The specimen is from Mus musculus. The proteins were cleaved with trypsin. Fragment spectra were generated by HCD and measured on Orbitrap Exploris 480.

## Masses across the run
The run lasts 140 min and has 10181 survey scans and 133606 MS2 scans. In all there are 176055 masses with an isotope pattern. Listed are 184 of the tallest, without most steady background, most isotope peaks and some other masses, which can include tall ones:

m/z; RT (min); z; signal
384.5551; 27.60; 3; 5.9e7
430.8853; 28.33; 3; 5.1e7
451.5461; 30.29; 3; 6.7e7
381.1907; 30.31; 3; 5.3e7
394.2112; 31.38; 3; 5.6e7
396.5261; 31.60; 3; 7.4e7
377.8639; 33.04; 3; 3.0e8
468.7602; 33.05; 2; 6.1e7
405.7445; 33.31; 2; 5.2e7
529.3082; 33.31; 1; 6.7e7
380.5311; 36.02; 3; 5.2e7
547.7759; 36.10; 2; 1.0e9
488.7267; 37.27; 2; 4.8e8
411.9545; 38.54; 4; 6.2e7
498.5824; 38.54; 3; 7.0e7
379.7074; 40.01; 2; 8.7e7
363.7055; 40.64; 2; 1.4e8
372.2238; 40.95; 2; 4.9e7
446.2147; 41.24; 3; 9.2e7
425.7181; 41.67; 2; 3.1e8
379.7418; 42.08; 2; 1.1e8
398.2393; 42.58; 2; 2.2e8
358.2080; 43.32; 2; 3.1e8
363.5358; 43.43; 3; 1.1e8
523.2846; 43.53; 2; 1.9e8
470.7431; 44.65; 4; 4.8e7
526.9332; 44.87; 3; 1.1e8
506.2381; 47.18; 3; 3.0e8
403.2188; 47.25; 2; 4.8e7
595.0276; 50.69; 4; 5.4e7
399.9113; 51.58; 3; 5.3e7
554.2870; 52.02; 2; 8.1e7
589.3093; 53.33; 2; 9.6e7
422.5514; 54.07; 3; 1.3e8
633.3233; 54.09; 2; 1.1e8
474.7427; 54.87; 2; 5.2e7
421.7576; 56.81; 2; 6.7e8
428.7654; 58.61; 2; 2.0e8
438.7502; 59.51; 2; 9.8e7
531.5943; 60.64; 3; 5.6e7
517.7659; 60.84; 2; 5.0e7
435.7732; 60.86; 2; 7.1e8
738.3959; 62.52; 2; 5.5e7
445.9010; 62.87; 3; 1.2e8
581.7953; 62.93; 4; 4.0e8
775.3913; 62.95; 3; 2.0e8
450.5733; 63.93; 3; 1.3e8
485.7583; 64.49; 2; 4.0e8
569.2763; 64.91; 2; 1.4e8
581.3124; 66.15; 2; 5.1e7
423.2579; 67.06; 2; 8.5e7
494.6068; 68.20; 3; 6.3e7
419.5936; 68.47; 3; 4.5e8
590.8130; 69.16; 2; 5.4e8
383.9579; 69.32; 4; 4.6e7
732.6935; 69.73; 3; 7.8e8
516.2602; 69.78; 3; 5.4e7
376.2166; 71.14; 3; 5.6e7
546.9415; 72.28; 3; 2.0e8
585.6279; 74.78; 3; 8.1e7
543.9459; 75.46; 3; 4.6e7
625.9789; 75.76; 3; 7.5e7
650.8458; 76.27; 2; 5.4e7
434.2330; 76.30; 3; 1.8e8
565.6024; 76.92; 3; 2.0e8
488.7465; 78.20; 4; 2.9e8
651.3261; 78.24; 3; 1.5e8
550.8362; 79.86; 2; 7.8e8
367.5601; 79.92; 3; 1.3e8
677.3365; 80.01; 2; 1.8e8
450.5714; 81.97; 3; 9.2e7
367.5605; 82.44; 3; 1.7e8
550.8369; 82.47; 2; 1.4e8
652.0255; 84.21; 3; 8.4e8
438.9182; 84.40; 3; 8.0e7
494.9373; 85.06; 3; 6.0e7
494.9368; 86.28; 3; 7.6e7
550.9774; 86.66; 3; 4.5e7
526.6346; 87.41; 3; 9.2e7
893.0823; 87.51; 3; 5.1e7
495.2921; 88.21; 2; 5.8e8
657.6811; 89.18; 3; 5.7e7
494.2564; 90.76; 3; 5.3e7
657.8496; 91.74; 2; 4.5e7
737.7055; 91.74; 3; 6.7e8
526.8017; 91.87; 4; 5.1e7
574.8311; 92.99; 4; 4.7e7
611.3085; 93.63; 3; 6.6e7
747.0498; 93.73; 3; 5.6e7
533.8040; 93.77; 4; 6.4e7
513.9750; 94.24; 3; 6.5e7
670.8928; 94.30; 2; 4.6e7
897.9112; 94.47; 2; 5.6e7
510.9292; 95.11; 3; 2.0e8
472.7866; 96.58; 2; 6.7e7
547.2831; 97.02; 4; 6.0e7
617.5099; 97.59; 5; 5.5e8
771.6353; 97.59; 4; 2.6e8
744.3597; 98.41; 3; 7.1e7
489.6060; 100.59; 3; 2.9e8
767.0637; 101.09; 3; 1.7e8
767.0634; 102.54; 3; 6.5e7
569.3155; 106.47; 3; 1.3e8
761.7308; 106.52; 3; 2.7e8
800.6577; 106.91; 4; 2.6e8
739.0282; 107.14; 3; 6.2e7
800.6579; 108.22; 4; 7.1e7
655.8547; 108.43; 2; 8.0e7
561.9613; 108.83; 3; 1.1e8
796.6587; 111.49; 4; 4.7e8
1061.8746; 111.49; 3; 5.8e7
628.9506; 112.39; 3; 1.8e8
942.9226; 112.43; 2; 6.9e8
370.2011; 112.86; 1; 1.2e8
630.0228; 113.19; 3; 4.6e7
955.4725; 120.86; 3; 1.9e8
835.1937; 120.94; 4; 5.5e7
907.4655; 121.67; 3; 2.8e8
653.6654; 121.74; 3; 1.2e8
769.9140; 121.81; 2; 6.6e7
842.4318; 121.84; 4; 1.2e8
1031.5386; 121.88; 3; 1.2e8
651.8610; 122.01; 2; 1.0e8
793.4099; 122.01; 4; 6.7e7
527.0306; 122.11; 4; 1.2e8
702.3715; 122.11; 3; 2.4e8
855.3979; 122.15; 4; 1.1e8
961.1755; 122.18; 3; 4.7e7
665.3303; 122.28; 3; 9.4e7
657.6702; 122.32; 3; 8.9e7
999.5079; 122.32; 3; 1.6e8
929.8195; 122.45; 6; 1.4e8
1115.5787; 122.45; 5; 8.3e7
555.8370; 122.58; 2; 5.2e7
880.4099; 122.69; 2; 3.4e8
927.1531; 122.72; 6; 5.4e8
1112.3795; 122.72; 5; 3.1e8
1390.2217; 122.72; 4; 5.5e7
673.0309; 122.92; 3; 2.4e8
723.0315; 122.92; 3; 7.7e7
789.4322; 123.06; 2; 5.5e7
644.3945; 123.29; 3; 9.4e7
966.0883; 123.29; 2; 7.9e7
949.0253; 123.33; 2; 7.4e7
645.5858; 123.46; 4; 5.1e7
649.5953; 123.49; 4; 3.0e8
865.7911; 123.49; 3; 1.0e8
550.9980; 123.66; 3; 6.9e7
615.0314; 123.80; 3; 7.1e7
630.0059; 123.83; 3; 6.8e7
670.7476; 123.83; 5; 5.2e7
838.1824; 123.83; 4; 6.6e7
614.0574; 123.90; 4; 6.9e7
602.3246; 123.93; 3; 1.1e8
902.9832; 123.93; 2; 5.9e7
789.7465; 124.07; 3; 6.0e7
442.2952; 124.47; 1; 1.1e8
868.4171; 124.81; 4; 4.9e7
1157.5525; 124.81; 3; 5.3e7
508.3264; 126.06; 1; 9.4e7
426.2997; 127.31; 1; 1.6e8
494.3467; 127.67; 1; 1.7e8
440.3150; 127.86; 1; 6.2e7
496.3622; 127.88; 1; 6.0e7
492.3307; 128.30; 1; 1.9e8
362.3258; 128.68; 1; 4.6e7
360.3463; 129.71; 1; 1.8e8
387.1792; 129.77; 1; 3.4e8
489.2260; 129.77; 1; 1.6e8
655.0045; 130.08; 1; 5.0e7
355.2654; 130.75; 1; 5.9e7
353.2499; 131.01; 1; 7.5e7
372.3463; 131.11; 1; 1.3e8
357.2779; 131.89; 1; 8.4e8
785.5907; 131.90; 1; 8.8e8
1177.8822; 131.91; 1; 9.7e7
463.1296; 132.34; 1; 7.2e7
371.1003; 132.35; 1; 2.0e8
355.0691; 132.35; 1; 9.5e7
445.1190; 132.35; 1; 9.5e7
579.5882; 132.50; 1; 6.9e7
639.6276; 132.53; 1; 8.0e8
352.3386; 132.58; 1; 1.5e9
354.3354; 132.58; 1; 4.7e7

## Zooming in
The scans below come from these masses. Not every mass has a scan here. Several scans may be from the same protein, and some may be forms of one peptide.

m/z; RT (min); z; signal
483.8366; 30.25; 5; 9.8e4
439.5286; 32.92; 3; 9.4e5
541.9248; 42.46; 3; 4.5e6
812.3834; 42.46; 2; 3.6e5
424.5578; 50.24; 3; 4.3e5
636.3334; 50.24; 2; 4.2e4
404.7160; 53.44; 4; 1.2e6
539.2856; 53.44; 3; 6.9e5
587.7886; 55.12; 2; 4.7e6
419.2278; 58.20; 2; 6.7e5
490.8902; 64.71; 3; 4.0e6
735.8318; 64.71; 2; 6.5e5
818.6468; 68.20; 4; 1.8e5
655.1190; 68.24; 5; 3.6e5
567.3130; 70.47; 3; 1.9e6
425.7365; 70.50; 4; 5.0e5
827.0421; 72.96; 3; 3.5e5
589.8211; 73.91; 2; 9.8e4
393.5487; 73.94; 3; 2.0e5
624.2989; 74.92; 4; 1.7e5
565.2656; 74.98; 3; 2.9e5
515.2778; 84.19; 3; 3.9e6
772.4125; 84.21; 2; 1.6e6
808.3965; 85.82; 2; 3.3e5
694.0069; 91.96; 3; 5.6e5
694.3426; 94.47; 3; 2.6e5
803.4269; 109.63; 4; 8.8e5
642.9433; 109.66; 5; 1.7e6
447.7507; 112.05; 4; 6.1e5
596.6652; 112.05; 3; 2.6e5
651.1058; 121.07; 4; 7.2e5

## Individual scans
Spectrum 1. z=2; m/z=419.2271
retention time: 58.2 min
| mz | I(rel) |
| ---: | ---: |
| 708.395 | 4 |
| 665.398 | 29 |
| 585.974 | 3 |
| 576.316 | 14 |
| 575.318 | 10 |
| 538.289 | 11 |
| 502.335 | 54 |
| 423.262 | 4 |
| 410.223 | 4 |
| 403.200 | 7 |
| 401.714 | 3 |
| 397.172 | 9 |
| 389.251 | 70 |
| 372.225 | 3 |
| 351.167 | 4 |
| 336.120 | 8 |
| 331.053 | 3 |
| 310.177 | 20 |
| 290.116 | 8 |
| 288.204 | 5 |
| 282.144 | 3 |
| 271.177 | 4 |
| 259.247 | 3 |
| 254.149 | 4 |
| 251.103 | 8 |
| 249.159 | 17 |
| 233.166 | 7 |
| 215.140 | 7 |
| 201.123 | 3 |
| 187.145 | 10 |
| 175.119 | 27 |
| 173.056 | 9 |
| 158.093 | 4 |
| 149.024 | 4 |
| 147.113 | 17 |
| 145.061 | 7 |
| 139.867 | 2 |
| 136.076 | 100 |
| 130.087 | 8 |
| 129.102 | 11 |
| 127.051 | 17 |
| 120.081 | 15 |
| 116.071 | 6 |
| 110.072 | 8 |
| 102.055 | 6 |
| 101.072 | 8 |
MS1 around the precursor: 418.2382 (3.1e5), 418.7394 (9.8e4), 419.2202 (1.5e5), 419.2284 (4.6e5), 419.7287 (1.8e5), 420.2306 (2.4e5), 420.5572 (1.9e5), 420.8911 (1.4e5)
Top hit: GDYITIR
Est. probability: 0.99
Source protein: Myelin P2 protein (Pmp2, P24526)
Marked peaks: {"136.076": "imm Y", "145.061": "a2", "158.093": "y1-NH3", "173.056": "b2", "175.119": "y1", "187.145": "int. IT-CO", "215.140": "int. IT", "271.177": "y2-NH3", "288.204": "y2", "336.120": "b3", "372.225": "y3-NH3", "389.251": "y3", "410.223": "precursor-H2O 2+", "502.335": "y4", "665.398": "y5"}

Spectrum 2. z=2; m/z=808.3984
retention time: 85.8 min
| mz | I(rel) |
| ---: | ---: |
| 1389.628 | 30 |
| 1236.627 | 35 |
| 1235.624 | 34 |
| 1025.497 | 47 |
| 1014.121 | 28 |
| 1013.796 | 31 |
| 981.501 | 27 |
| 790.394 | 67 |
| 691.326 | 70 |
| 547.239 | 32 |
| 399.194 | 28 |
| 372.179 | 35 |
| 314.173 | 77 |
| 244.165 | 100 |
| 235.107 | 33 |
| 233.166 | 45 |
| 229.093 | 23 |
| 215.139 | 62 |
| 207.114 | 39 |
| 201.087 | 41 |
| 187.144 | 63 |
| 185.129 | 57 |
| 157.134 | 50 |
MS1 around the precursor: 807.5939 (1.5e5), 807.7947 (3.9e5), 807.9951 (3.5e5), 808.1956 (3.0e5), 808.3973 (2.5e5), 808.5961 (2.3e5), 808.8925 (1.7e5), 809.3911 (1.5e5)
Top hit: IAELEDRLENEER
Est. probability: 0.90
Source protein: Cingulin-like protein 1 (Cgnl1, Q6AW69)
Marked peaks: {"157.134": "a2", "185.129": "b2", "314.173": "b3", "372.179": "int. ELE", "547.239": "y4"}

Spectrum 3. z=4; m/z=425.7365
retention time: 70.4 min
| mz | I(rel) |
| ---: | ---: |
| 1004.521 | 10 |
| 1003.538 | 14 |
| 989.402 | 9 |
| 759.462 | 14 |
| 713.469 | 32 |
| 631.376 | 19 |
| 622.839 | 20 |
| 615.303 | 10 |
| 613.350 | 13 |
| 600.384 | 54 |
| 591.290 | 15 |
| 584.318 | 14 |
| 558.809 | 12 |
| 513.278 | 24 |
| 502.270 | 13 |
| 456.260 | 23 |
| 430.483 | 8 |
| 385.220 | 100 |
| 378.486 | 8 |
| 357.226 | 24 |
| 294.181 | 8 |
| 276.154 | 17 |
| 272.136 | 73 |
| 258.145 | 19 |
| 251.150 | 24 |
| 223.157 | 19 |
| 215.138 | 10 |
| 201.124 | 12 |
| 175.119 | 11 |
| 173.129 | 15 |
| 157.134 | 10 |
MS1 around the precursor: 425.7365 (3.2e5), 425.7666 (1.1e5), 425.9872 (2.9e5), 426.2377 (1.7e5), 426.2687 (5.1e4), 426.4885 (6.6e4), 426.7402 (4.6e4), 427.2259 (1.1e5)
Top hit: RDLAGALDEKELIEK
Est. probability: 0.99
Source protein: ADP-ribosylation factor-like protein 8A (Arl8a, Q8VEH3)
Marked peaks: {"258.145": "y2-H2O", "272.136": "b2", "276.154": "y2", "357.226": "a3", "385.220": "b3", "456.260": "b4", "502.270": "y8 2+", "513.278": "b5", "558.809": "y9 2+", "584.318": "b6", "591.290": "b11-NH3 2+", "613.350": "y5-H2O", "622.839": "y11 2+", "631.376": "y5", "759.462": "y6", "1003.538": "y8"}

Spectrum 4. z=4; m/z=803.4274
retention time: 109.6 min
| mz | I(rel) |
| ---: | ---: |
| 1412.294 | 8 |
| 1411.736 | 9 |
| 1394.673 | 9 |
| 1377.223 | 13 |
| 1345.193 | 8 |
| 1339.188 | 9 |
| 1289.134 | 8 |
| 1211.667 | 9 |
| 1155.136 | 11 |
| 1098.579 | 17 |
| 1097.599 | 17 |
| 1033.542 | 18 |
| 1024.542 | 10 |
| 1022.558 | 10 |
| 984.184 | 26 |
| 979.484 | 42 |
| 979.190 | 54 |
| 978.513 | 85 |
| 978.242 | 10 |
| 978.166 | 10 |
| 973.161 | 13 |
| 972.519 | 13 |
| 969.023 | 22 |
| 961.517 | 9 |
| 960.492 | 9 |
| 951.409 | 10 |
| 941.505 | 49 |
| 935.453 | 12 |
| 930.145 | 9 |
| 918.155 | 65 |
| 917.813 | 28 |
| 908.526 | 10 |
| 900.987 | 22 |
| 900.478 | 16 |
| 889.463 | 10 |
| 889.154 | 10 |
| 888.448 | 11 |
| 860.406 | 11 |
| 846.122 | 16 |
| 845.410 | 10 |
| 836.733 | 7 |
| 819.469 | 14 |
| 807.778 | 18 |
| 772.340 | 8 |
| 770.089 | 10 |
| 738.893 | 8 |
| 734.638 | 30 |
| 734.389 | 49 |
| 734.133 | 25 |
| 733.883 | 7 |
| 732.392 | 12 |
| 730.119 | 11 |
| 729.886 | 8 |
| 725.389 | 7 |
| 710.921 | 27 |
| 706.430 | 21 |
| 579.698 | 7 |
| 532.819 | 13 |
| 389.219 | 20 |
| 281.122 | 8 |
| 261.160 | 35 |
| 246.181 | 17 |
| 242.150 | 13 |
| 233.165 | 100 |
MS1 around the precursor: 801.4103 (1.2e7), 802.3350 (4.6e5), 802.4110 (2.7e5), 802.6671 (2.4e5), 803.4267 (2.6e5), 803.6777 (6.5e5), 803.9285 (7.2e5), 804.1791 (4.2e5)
Top hit: FLQASEDLLKEHYTDLKDRPFFTGLVK
Est. probability: 0.90
Source protein: a variant or close relative of Nucleoside diphosphate kinase B (Nme2, Q01768)
Marked peaks: {"233.165": "a2", "246.181": "y2", "261.160": "b2", "389.219": "b3", "532.819": "y9 2+", "710.921": "y12 2+", "900.478": "y15 2+", "900.987": "y15 2+ M+1", "908.526": "y8", "917.813": "y23 3+", "918.155": "y23 3+ M+1", "941.505": "y24 3+", "969.023": "y16 2+", "984.184": "y25 3+", "1024.542": "y17-H2O 2+", "1033.542": "y17 2+", "1097.599": "y18 2+", "1339.188": "b22-NH3 2+", "1411.736": "b12"}

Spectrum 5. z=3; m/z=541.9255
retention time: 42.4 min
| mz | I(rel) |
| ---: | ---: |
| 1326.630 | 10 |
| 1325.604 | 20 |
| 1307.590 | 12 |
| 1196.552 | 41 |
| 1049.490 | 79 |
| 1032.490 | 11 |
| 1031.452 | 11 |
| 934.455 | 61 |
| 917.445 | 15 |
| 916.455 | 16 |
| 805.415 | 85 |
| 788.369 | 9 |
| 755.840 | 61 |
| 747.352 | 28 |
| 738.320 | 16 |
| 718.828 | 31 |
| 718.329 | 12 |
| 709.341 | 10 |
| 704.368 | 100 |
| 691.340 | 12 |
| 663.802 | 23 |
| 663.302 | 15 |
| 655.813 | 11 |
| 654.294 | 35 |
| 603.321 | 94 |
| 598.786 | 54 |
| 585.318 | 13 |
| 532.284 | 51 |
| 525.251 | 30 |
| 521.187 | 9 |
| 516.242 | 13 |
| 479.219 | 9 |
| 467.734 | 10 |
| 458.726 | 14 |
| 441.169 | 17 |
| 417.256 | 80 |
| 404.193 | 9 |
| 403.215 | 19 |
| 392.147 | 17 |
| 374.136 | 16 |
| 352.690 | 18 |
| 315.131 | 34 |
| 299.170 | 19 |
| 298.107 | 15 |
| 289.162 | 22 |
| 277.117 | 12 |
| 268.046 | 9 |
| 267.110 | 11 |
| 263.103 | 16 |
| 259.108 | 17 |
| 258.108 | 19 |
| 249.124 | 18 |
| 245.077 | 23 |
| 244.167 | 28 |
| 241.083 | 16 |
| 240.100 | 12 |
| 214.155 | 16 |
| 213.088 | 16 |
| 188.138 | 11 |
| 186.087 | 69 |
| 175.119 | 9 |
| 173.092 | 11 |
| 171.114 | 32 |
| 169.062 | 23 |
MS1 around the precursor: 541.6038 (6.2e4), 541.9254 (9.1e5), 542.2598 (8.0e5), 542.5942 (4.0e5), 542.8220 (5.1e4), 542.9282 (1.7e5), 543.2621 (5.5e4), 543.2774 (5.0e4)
Top hit: LGQEFDETTADNRK
Est. probability: 0.99
Source protein: Myelin P2 protein (Pmp2, P24526)
Marked peaks: {"171.114": "b2", "173.092": "int. TA", "186.087": "int. GQ", "240.100": "int. QE-H2O", "245.077": "int. DE", "249.124": "int. EF-CO", "258.108": "int. QE", "259.108": "int. EF-H2O", "263.103": "int. FD", "277.117": "int. EF", "299.170": "b3", "315.131": "int. GQE", "352.690": "y6 2+", "374.136": "int. EFD-H2O", "392.147": "int. EFD", "403.215": "y7 2+", "417.256": "y3", "458.726": "y8-H2O 2+", "467.734": "y8 2+", "516.242": "y9-H2O 2+", "521.187": "int. EFDE", "525.251": "y9 2+", "532.284": "y4", "585.318": "y5-H2O", "598.786": "y10 2+", "603.321": "y5", "654.294": "y11-H2O 2+", "663.302": "y11 2+", "663.802": "y11 2+ M+1", "704.368": "y6", "718.329": "y12-H2O 2+", "718.828": "y12-NH3 2+", "755.840": "y13 2+", "805.415": "y7", "916.455": "y8-H2O", "917.445": "y8-NH3", "934.455": "y8", "1049.490": "y9", "1196.552": "y10", "1307.590": "y11-H2O", "1325.604": "y11"}

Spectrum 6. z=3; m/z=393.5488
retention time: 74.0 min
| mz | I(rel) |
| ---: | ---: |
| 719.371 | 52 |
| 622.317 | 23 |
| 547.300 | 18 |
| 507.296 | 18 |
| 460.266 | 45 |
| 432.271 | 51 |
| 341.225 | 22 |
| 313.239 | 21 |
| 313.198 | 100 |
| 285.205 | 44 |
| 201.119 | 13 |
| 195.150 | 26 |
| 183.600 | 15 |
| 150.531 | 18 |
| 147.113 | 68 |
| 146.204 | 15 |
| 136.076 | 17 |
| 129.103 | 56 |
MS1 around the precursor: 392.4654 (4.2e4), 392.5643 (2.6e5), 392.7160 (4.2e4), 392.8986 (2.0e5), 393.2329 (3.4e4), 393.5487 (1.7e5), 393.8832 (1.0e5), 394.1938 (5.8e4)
Top hit: RGVFPDNFVK
Est. probability: 0.99
Source protein: SH3 domain-containing kinase-binding protein 1 (Sh3kbp1, Q8R550)
Marked peaks: {"129.103": "y1-H2O", "147.113": "y1", "285.205": "a3", "313.198": "b3", "432.271": "a4", "460.266": "b4", "507.296": "y4", "622.317": "y5", "719.371": "y6"}

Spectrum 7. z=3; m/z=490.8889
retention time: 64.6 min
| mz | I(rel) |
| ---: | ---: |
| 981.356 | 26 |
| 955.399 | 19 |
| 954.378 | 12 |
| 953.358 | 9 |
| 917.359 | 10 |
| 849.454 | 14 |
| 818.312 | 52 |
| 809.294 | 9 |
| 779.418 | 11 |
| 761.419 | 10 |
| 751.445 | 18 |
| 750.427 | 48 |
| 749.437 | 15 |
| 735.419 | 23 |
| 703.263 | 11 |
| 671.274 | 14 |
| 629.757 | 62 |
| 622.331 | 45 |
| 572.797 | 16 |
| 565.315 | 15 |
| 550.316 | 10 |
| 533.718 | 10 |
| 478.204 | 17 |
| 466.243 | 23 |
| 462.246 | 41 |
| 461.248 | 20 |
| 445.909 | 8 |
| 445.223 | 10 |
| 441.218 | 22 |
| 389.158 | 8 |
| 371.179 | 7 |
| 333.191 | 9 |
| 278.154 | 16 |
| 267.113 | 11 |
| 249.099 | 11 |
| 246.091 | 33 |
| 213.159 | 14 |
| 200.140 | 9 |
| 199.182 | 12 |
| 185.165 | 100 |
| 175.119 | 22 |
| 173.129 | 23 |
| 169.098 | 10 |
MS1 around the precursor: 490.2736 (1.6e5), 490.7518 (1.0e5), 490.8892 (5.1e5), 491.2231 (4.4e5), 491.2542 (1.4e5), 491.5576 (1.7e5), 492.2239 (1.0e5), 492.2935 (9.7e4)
Top hit: LVSSEHFDDYMK
Est. probability: 0.90
Source protein: Myelin P2 protein (Pmp2, P24526)
Marked peaks: {"185.165": "a2", "213.159": "b2", "278.154": "y2", "441.218": "y3", "478.204": "y7 2+", "533.718": "y8-H2O 2+", "629.757": "y10 2+", "671.274": "y5", "955.399": "y7"}

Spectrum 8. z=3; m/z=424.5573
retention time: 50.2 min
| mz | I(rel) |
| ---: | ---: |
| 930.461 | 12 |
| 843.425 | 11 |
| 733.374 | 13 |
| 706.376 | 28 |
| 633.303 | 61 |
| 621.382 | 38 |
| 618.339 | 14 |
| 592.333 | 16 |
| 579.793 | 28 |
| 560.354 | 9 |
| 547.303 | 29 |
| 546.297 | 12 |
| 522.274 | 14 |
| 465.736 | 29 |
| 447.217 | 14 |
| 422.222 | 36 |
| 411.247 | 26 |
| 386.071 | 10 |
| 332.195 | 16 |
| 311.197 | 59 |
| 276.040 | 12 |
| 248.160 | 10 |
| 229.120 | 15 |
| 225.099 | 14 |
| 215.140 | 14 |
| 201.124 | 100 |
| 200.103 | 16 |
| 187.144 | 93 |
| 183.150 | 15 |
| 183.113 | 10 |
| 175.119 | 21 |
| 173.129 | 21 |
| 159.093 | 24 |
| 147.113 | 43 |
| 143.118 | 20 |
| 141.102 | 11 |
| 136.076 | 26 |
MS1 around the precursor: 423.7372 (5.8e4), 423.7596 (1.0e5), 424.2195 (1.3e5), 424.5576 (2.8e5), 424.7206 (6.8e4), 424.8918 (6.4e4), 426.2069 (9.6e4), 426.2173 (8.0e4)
Top hit: LDLSHNGLSSTK
Est. probability: 0.99
Source protein: Toll-like receptor 3 (Tlr3, Q99MB1)
Marked peaks: {"147.113": "y1", "159.093": "y3-H2O 2+", "201.124": "a2", "229.120": "b2", "248.160": "y2", "422.222": "y4", "465.736": "y9 2+", "522.274": "y10 2+", "579.793": "y11 2+", "592.333": "y6", "706.376": "y7", "843.425": "y8", "930.461": "y9"}

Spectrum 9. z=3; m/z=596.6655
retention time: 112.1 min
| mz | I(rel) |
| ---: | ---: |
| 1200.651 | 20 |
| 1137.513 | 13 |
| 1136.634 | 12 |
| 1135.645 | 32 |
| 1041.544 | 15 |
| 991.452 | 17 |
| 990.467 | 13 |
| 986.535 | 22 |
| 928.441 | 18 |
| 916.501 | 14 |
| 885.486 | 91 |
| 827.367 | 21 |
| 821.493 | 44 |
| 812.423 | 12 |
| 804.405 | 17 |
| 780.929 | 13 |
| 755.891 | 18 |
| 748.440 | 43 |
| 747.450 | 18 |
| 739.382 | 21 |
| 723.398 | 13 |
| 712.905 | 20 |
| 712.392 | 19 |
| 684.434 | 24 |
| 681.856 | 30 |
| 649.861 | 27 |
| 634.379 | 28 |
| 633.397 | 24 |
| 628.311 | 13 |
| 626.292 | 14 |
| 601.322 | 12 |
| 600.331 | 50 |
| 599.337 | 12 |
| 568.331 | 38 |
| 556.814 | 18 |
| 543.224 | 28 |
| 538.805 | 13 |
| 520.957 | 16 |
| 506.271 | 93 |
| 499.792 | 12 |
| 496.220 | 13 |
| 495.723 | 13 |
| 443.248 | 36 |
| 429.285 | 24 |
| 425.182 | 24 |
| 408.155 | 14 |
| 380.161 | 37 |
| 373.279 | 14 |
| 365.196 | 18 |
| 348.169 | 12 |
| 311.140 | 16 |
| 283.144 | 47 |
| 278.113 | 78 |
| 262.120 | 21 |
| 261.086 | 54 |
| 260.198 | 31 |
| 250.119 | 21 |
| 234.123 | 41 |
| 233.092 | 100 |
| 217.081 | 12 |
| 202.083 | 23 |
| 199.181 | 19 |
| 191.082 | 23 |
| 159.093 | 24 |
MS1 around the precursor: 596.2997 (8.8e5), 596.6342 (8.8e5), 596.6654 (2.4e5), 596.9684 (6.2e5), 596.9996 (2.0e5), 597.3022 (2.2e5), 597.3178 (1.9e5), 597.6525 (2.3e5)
Top hit: LNHLSFSELLKPFSR
Est. probability: 0.90
Source protein: Trafficking protein particle complex 8 (Trappc8, A0A286YCX6)
Marked peaks: {"348.169": "b3-NH3", "365.196": "b3", "506.271": "y4", "520.957": "y13 3+", "538.805": "y9 2+", "634.379": "y5", "712.392": "b6", "747.450": "y6", "780.929": "y13 2+", "928.441": "b8", "1041.544": "b9"}
Likely co-fragmented peptide: YNFYSNLHDIM(+15.99)LLK, charge 3, m/z 596.30; its peaks: y2 260.198, b2 278.113, y3 373.279, b3 425.182, y5 633.397, y7 885.486

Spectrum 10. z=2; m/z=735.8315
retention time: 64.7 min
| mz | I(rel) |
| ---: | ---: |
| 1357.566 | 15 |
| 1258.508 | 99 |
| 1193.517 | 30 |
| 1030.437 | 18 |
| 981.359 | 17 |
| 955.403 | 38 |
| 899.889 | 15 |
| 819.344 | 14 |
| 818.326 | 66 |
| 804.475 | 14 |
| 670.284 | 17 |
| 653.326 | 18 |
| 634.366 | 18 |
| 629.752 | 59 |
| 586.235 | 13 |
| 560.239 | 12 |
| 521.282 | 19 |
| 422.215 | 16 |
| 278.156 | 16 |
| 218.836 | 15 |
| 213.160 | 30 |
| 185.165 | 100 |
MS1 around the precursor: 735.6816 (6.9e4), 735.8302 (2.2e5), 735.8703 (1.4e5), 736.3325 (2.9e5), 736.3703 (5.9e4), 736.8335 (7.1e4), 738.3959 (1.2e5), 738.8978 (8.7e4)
The same neutral mass as scan 7, in a different charge state and at about the same time. Recurring here: that scan's b2, y2, y7 and y10 2+.
Top hit: LVSSEHFDDYMK
Est. probability: 0.99
Source protein: Myelin P2 protein (Pmp2, P24526)
Marked peaks: {"185.165": "a2", "213.160": "b2", "278.156": "y2", "586.235": "y9 2+", "629.752": "y10 2+", "653.326": "b6", "670.284": "y11-H2O 2+", "818.326": "y6", "955.403": "y7", "1030.437": "b9", "1193.517": "b10", "1258.508": "y10", "1357.566": "y11"}

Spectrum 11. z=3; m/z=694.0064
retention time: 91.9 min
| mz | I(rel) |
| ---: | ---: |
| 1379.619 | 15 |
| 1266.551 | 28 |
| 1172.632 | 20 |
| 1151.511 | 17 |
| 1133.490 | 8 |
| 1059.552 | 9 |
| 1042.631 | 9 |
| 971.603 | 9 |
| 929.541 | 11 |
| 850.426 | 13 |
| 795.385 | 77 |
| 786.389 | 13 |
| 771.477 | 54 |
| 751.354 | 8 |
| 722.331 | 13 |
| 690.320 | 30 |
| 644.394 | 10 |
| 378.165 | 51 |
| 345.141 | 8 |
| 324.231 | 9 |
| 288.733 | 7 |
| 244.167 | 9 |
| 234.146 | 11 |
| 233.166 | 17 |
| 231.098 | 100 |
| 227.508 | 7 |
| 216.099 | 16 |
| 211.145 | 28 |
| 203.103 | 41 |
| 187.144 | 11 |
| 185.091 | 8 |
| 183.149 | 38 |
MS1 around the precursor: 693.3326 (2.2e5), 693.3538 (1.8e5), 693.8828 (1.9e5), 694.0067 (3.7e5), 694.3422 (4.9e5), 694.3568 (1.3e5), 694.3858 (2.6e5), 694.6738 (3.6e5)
Top hit: TEFIPLLDGDEKTGNSESK
Est. probability: 0.99
Source protein: Microtubule-associated protein 4 (Map4, P27546)
Marked peaks: {"183.149": "int. IP-CO", "203.103": "a2", "211.145": "int. IP", "231.098": "b2", "234.146": "y2", "378.165": "b3", "690.320": "y13 2+", "722.331": "y7", "786.389": "y15-H2O 2+", "795.385": "y15 2+", "850.426": "y8", "1133.490": "y11-H2O", "1151.511": "y11", "1266.551": "y12", "1379.619": "y13"}

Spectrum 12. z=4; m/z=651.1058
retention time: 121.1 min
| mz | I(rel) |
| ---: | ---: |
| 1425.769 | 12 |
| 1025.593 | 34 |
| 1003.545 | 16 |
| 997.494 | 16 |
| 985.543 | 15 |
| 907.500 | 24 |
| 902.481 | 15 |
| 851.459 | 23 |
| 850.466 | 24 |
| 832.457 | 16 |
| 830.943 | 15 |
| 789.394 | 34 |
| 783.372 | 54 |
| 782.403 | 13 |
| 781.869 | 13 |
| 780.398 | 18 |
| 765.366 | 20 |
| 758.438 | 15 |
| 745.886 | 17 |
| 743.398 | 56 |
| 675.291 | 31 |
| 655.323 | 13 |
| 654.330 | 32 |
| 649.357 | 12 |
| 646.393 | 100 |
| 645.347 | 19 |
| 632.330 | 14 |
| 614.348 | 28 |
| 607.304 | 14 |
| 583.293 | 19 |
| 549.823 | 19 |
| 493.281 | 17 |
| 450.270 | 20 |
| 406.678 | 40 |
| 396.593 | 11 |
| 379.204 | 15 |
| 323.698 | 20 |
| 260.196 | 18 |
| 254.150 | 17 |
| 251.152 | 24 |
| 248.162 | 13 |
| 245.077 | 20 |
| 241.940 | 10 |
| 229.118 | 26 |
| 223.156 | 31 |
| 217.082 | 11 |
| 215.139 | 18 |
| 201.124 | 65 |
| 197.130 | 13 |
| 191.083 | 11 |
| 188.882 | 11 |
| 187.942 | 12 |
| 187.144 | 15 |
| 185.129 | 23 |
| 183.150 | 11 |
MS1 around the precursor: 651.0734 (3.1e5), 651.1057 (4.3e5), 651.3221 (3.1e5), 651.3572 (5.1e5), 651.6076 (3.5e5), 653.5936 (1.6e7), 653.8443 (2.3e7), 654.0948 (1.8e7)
Top hit: GLSHLHILNLESNGLDEIPVGVFK
Est. probability: 0.90
Source protein: Toll-like receptor 3 (Tlr3, Q99MB1)
Marked peaks: {"197.130": "y3 2+", "254.150": "int. PVG", "323.698": "y6 2+", "450.270": "y4", "493.281": "b9 2+", "549.823": "b10 2+", "614.348": "b11 2+", "645.347": "b6", "646.393": "y6", "649.357": "b12-NH3 2+", "743.398": "b14 2+", "758.438": "b7", "985.543": "b9", "1003.545": "y9"}

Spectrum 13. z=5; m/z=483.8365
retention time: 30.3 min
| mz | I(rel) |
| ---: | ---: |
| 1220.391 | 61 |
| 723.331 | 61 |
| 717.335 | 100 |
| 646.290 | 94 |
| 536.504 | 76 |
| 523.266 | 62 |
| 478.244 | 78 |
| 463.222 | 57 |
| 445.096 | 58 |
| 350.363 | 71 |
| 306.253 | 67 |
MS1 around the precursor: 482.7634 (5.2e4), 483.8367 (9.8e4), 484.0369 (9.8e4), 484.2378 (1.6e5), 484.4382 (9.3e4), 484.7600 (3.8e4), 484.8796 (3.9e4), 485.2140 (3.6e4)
Top hit: GTVQTEEKPREDSQLASM(+15.99)QHK
Est. probability: 0.60
Source protein: Microtubule-associated protein 4 (Map4, P27546), if the peptide is right
Marked peaks: {"523.266": "y9 2+", "646.290": "y5", "717.335": "y6", "723.331": "y12 2+"}

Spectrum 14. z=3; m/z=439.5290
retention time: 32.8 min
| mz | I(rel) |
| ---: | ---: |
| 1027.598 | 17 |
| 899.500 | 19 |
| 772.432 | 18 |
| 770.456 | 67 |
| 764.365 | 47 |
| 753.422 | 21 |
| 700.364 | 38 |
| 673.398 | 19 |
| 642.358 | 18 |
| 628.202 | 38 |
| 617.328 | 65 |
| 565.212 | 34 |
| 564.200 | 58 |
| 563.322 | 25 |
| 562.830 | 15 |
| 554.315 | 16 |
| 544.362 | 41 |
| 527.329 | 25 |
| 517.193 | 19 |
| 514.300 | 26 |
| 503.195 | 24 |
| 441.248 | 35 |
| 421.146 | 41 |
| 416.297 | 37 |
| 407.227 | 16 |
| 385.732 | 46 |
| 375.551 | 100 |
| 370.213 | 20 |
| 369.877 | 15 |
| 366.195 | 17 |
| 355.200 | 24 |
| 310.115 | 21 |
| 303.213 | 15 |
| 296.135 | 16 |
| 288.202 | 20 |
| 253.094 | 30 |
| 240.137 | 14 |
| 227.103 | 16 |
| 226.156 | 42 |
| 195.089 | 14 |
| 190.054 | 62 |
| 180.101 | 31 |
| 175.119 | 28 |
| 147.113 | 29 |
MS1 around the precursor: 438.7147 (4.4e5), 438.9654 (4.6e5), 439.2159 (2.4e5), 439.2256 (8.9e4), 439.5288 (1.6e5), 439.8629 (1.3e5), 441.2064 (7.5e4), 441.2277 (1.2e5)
Top hit: no reliable match

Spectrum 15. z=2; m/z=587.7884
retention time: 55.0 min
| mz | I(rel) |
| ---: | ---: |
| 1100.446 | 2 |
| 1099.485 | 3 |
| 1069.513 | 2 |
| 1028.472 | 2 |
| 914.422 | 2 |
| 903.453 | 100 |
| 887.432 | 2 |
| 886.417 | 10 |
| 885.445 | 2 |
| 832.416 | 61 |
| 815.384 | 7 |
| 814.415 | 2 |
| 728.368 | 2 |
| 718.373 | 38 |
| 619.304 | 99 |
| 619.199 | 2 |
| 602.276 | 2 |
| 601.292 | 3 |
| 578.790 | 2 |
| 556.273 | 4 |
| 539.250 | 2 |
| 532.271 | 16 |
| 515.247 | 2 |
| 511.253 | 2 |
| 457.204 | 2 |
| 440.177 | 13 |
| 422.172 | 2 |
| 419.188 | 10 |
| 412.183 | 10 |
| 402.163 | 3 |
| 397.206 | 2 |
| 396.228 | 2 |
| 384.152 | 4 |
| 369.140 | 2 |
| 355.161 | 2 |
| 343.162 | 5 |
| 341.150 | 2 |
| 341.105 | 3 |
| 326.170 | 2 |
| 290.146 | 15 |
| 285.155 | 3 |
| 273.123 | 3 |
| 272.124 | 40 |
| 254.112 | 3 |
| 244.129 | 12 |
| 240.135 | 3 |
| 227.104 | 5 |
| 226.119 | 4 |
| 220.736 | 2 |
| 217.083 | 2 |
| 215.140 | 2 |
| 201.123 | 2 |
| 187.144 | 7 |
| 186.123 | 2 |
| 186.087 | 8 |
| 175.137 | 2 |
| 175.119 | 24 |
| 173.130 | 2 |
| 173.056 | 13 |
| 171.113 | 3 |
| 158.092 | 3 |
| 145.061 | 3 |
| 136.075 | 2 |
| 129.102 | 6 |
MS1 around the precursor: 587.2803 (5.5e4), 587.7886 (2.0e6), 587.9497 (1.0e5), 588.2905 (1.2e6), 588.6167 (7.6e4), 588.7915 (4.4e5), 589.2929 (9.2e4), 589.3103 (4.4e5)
Top hit: DGVANVSIEDR
Est. probability: 0.99
Source protein: Superoxide dismutase [Cu-Zn] (Sod1, P08228)
Marked peaks: {"145.061": "a2", "158.092": "y1-NH3", "171.113": "int. VA", "173.056": "b2", "173.130": "int. SI-CO", "175.119": "y1", "186.087": "int. AN", "201.123": "int. SI", "244.129": "a3", "254.112": "b3-H2O", "272.124": "b3", "273.123": "y2-NH3", "285.155": "int. VAN", "290.146": "y2", "343.162": "b4", "402.163": "y3-NH3", "419.188": "y3", "440.177": "b5-NH3", "457.204": "b5", "515.247": "y4-NH3", "532.271": "y4", "539.250": "b6-NH3", "556.273": "b6", "601.292": "y5-H2O", "602.276": "y5-NH3", "619.304": "y5", "718.373": "y6", "815.384": "y7-NH3", "832.416": "y7", "903.453": "y8"}

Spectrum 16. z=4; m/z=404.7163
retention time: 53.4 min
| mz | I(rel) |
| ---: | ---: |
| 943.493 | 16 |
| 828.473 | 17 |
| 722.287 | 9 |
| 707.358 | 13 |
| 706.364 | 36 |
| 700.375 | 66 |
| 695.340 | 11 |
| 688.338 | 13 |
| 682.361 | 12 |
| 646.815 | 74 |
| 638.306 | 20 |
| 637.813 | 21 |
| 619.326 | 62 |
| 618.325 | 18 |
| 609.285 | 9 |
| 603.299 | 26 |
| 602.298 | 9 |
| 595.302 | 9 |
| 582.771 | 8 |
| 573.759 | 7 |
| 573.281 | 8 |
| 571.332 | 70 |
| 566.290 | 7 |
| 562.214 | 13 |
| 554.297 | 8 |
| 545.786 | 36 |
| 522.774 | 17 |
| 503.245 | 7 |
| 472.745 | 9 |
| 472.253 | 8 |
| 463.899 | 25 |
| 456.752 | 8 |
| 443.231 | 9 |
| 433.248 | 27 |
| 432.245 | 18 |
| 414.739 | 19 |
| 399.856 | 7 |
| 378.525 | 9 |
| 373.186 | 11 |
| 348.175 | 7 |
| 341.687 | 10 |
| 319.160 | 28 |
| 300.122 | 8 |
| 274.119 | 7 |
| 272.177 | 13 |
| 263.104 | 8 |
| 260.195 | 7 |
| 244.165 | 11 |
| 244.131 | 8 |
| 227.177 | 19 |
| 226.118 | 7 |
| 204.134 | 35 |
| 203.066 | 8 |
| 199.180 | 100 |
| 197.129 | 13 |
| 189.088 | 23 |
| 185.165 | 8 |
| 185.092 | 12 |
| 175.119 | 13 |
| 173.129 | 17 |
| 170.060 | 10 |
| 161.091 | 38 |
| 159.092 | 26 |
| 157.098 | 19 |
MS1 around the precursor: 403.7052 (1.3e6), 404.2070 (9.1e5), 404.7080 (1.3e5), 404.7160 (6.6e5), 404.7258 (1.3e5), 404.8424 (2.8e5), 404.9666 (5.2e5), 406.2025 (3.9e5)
Top hit: LLPSDFDKEGNRPK
Est. probability: 0.99
Source protein: SH3 domain-containing kinase-binding protein 1 (Sh3kbp1, Q8R550)
Marked peaks: {"157.098": "int. PS-CO", "185.092": "int. PS", "199.180": "a2", "203.066": "int. SD", "227.177": "b2", "244.131": "int. DK", "244.165": "y2", "263.104": "int. DF", "300.122": "int. PSD", "341.687": "y6-H2O 2+", "348.175": "y12 4+", "414.739": "y7 2+", "463.899": "y12 3+", "472.253": "y8 2+", "545.786": "y9 2+", "562.214": "int. PSDFD", "571.332": "y5", "603.299": "y10 2+", "637.813": "y11-H2O 2+", "638.306": "y11-NH3 2+", "646.815": "y11 2+", "682.361": "y6-H2O", "695.340": "y12 2+", "700.375": "y6", "828.473": "y7", "943.493": "y8"}

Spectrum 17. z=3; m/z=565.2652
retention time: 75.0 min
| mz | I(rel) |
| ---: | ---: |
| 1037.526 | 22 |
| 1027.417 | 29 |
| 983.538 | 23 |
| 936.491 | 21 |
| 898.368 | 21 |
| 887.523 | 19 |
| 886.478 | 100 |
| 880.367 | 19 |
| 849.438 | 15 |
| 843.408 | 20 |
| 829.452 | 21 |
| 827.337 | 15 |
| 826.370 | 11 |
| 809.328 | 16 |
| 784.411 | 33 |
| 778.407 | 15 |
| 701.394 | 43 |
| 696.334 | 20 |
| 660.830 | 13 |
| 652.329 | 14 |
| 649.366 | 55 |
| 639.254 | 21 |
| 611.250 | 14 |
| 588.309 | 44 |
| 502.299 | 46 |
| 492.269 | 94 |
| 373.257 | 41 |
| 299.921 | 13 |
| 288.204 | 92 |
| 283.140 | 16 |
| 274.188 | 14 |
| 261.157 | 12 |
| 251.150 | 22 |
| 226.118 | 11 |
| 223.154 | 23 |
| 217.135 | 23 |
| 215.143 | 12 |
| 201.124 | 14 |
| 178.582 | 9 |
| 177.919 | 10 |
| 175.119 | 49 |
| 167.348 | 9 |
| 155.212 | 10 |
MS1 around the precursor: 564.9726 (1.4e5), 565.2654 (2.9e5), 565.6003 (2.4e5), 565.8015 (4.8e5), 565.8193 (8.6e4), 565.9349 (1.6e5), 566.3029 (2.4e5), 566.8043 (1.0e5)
Top hit: EGADFHTSAEFEVVR
Est. probability: 0.99
Source protein: Beta-centractin (Actr1b, Q8R5C5)
Marked peaks: {"175.119": "y1", "274.188": "y2", "373.257": "y3", "502.299": "y4", "639.254": "b6-H2O", "649.366": "y5", "652.329": "y11-H2O 2+", "778.407": "y6", "827.337": "b8-H2O", "849.438": "y7", "898.368": "b9-H2O", "936.491": "y8", "1027.417": "b10-H2O", "1037.526": "y9"}
Likely co-fragmented peptide: FPGQLNADLR, charge 2, m/z 565.80; its peaks: y2 288.204, y5 588.309, y6 701.394, y7 829.452, y8 886.478

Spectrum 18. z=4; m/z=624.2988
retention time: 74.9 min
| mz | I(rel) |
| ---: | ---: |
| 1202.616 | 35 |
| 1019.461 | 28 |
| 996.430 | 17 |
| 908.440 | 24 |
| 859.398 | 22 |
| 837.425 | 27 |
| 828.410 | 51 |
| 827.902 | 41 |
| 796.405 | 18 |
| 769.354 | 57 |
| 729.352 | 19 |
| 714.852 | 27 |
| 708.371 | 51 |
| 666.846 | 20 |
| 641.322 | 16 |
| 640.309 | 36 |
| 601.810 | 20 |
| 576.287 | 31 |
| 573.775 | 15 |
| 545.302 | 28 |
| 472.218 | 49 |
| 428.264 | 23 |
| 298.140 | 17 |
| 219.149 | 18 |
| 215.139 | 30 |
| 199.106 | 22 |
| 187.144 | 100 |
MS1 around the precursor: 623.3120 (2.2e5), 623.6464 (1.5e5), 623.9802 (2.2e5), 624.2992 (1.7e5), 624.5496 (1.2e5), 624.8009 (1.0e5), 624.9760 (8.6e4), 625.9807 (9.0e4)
Top hit: RGEEPAEPAEPEPTEAWKDLDK
Est. probability: 0.60
Source protein: a variant or close relative of Protein 4.1 (Epb41, P48193), if the peptide is right
Marked peaks: {"298.140": "int. EPA", "472.218": "b4", "601.810": "y10 2+", "640.309": "b6", "714.852": "y12 2+", "769.354": "b7", "1202.616": "y10"}

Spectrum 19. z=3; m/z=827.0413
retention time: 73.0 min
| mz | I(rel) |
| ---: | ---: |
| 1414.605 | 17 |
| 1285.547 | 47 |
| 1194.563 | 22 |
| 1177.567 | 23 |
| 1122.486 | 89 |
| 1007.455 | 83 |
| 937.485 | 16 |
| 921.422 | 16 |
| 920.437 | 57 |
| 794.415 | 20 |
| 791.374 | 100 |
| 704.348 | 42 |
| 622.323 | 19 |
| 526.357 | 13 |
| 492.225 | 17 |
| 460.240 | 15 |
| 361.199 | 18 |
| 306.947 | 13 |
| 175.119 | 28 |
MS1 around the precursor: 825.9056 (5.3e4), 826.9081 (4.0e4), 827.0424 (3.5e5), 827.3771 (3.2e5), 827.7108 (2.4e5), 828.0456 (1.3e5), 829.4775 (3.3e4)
Top hit: QAATHISLDQEYDSESSQQWR
Est. probability: 0.99
Source protein: Trafficking protein particle complex 8 (Trappc8, A0A286YCX6)
Marked peaks: {"175.119": "y1", "361.199": "y2", "460.240": "b9-H2O 2+", "492.225": "b5-NH3", "622.323": "b6", "704.348": "y5", "791.374": "y6", "920.437": "y7", "937.485": "b9", "1007.455": "y8", "1122.486": "y9", "1177.567": "b11-NH3", "1194.563": "b11", "1285.547": "y10", "1414.605": "y11"}

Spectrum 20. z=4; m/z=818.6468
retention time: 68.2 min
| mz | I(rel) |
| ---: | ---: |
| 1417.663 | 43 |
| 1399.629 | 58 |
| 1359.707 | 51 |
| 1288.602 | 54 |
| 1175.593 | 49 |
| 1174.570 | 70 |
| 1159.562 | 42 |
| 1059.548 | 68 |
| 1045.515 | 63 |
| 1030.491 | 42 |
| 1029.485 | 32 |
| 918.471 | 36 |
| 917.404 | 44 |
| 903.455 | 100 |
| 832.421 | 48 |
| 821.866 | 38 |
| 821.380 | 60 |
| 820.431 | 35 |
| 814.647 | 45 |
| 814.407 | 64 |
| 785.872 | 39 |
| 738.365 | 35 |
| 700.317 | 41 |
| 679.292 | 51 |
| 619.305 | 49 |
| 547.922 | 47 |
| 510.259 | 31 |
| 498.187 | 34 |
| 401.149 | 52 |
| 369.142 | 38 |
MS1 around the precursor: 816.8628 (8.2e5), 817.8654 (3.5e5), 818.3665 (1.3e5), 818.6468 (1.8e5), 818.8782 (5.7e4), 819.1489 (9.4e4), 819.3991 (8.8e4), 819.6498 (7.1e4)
Relative to scan 15, the neutral mass is about 2097.00 Da heavier. Recurring here: scan 15's y5, y7 and y8.
Top hit: HGGPADEERHVGDLGNVTAGKDGVANVSIEDR
Est. probability: 0.90
Source protein: Superoxide dismutase [Cu-Zn] (Sod1, P08228)
Marked peaks: {"547.922": "b16 3+", "619.305": "y5", "679.292": "b13 2+", "738.365": "b22 3+", "814.407": "precursor-NH3 4+", "821.380": "b16 2+", "832.421": "y7", "903.455": "y8", "1045.515": "y31 3+", "1059.548": "y10", "1174.570": "y11", "1359.707": "y13", "1417.663": "y27-H2O 2+"}

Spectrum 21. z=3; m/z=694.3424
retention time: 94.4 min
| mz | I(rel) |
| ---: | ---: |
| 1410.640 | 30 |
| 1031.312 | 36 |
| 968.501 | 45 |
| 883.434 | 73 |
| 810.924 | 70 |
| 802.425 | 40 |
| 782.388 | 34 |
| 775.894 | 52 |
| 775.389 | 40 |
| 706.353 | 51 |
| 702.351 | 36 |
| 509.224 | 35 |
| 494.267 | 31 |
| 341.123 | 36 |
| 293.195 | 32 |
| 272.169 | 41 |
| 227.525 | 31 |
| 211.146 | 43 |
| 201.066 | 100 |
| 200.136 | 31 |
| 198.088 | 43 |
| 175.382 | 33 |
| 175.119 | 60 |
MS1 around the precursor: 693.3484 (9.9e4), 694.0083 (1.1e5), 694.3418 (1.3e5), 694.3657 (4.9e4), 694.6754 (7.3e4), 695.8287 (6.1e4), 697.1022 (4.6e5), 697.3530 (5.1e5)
Top hit: no confident match

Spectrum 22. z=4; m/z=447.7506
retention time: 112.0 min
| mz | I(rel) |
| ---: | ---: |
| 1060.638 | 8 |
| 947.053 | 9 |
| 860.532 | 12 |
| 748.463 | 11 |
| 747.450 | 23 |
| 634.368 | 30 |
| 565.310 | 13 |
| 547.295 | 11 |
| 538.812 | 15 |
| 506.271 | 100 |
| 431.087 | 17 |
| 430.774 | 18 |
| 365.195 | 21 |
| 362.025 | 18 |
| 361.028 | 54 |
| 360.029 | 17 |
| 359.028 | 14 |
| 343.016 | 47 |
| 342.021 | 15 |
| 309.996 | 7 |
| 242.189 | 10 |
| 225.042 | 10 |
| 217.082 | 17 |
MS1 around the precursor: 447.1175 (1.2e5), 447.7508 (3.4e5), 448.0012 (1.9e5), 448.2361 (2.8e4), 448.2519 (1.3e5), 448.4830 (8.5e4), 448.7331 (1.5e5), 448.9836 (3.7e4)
The same neutral mass as scan 9, at another charge and at about the same time. Recurring here: that scan's b3, y4, y5, y6 and y9 2+.
Top hit: LNHLSFSELLKPFSR
Est. probability: 0.99
Source protein: Trafficking protein particle complex 8 (Trappc8, A0A286YCX6)
Marked peaks: {"217.082": "int. SE", "242.189": "int. LK", "365.195": "b3", "430.774": "y7 2+", "506.271": "y4", "538.812": "y9 2+", "547.295": "b5-H2O", "565.310": "b5", "634.368": "y5", "747.450": "y6", "860.532": "y7"}

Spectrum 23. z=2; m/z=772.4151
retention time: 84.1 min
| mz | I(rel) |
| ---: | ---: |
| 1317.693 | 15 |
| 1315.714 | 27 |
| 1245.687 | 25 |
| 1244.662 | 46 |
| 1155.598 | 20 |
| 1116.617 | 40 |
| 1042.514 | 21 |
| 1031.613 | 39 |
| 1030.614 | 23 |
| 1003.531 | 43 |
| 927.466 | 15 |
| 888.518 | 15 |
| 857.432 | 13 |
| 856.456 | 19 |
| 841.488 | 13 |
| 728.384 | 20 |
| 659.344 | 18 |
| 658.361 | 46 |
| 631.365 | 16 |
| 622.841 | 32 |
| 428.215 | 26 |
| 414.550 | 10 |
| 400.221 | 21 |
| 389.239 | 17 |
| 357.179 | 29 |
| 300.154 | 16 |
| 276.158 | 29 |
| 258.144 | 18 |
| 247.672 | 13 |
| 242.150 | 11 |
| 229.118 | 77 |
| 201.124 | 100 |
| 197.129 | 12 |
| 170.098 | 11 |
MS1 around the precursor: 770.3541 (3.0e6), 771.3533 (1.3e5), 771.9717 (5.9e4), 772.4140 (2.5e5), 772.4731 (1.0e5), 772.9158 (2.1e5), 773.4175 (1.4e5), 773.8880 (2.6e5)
Compared with scan 3, the neutral mass is about 156.10 Da lighter. Recurring here: that scan's y2, y5, y8 and y11 2+. Moved by the same mass: scan 3's b3 to 229.118 (b2 here), b4 to 300.154 (b3 here), b5 to 357.179 (b4 here), b6 to 428.215 (b5 here).
Top hit: DLAGALDEKELIEK
Est. probability: 0.99
Source protein: ADP-ribosylation factor-like protein 8A (Arl8a, Q8VEH3)
Marked peaks: {"201.124": "a2", "229.118": "b2", "242.150": "int. LAG", "258.144": "y2-H2O", "276.158": "y2", "300.154": "b3", "357.179": "b4", "389.239": "y3", "400.221": "a5", "428.215": "b5", "622.841": "y11 2+", "631.365": "y5", "658.361": "y12 2+", "888.518": "y7", "1003.531": "y8", "1042.514": "b10", "1116.617": "y9", "1155.598": "b11", "1244.662": "y11", "1315.714": "y12"}

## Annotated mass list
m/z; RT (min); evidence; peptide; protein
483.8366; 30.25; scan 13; GTVQTEEKPREDSQLASM(+15.99)QHK (uncertain); Map4, if the peptide is right
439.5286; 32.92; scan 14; unknown; -
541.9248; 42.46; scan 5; LGQEFDETTADNRK; Pmp2
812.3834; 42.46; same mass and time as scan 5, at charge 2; LGQEFDETTADNRK; Pmp2
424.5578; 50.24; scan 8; LDLSHNGLSSTK; Tlr3
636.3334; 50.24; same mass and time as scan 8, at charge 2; LDLSHNGLSSTK; Tlr3
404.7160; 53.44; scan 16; LLPSDFDKEGNRPK; Sh3kbp1
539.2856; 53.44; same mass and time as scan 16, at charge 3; LLPSDFDKEGNRPK; Sh3kbp1
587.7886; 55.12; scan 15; DGVANVSIEDR; Sod1
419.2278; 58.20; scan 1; GDYITIR; Pmp2
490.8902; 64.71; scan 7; LVSSEHFDDYMK; Pmp2
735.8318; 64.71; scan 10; LVSSEHFDDYMK; Pmp2
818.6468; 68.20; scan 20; HGGPADEERHVGDLGNVTAGKDGVANVSIEDR; Sod1
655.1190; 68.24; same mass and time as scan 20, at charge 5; HGGPADEERHVGDLGNVTAGKDGVANVSIEDR; Sod1
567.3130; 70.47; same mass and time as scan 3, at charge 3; RDLAGALDEKELIEK; Arl8a
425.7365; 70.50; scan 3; RDLAGALDEKELIEK; Arl8a
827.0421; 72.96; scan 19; QAATHISLDQEYDSESSQQWR; Trappc8
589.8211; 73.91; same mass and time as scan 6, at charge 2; RGVFPDNFVK; Sh3kbp1
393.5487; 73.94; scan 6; RGVFPDNFVK; Sh3kbp1
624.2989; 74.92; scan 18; RGEEPAEPAEPEPTEAWKDLDK (uncertain); a variant or close relative of Epb41, if the peptide is right
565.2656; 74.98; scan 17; EGADFHTSAEFEVVR; Actr1b
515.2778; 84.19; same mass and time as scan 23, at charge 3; DLAGALDEKELIEK; Arl8a
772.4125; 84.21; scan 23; DLAGALDEKELIEK; Arl8a
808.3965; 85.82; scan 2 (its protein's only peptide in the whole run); IAELEDRLENEER; Cgnl1 (rests on one peptide)
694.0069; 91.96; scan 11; TEFIPLLDGDEKTGNSESK; Map4
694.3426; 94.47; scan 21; unknown; -
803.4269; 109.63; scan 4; FLQASEDLLKEHYTDLKDRPFFTGLVK; a variant or close relative of Nme2
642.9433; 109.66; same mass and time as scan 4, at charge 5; FLQASEDLLKEHYTDLKDRPFFTGLVK; a variant or close relative of Nme2
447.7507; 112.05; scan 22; LNHLSFSELLKPFSR; Trappc8
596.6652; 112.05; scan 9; LNHLSFSELLKPFSR; Trappc8
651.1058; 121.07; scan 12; GLSHLHILNLESNGLDEIPVGVFK; Tlr3

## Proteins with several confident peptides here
- Scans 1, 5, 7 and 10: 3 peptides of Myelin P2 protein (Pmp2, P24526). These scans cover residues 11-22, 47-53 and 67-80 of its 132 residues.
- Scans 3 and 23: 2 peptides of ADP-ribosylation factor-like protein 8A (Arl8a, Q8VEH3). These scans cover residues 132-146 of its 186 residues.
- Scans 6 and 16: 2 peptides of SH3 domain-containing kinase-binding protein 1 (Sh3kbp1, Q8R550). These scans cover residues 359-382 of its 709 residues.
- Scans 8 and 12: 2 peptides of Toll-like receptor 3 (Tlr3, Q99MB1). These scans cover residues 153-164 and 561-584 of its 905 residues.
- Scans 9, 19 and 22: 2 peptides of Trafficking protein particle complex 8 (Trappc8, A0A286YCX6). These scans cover residues 34-48 and 691-711 of its 1437 residues.
- Scans 15 and 20: 2 peptides of Superoxide dismutase [Cu-Zn] (Sod1, P08228). These scans cover residues 72-103 of its 154 residues.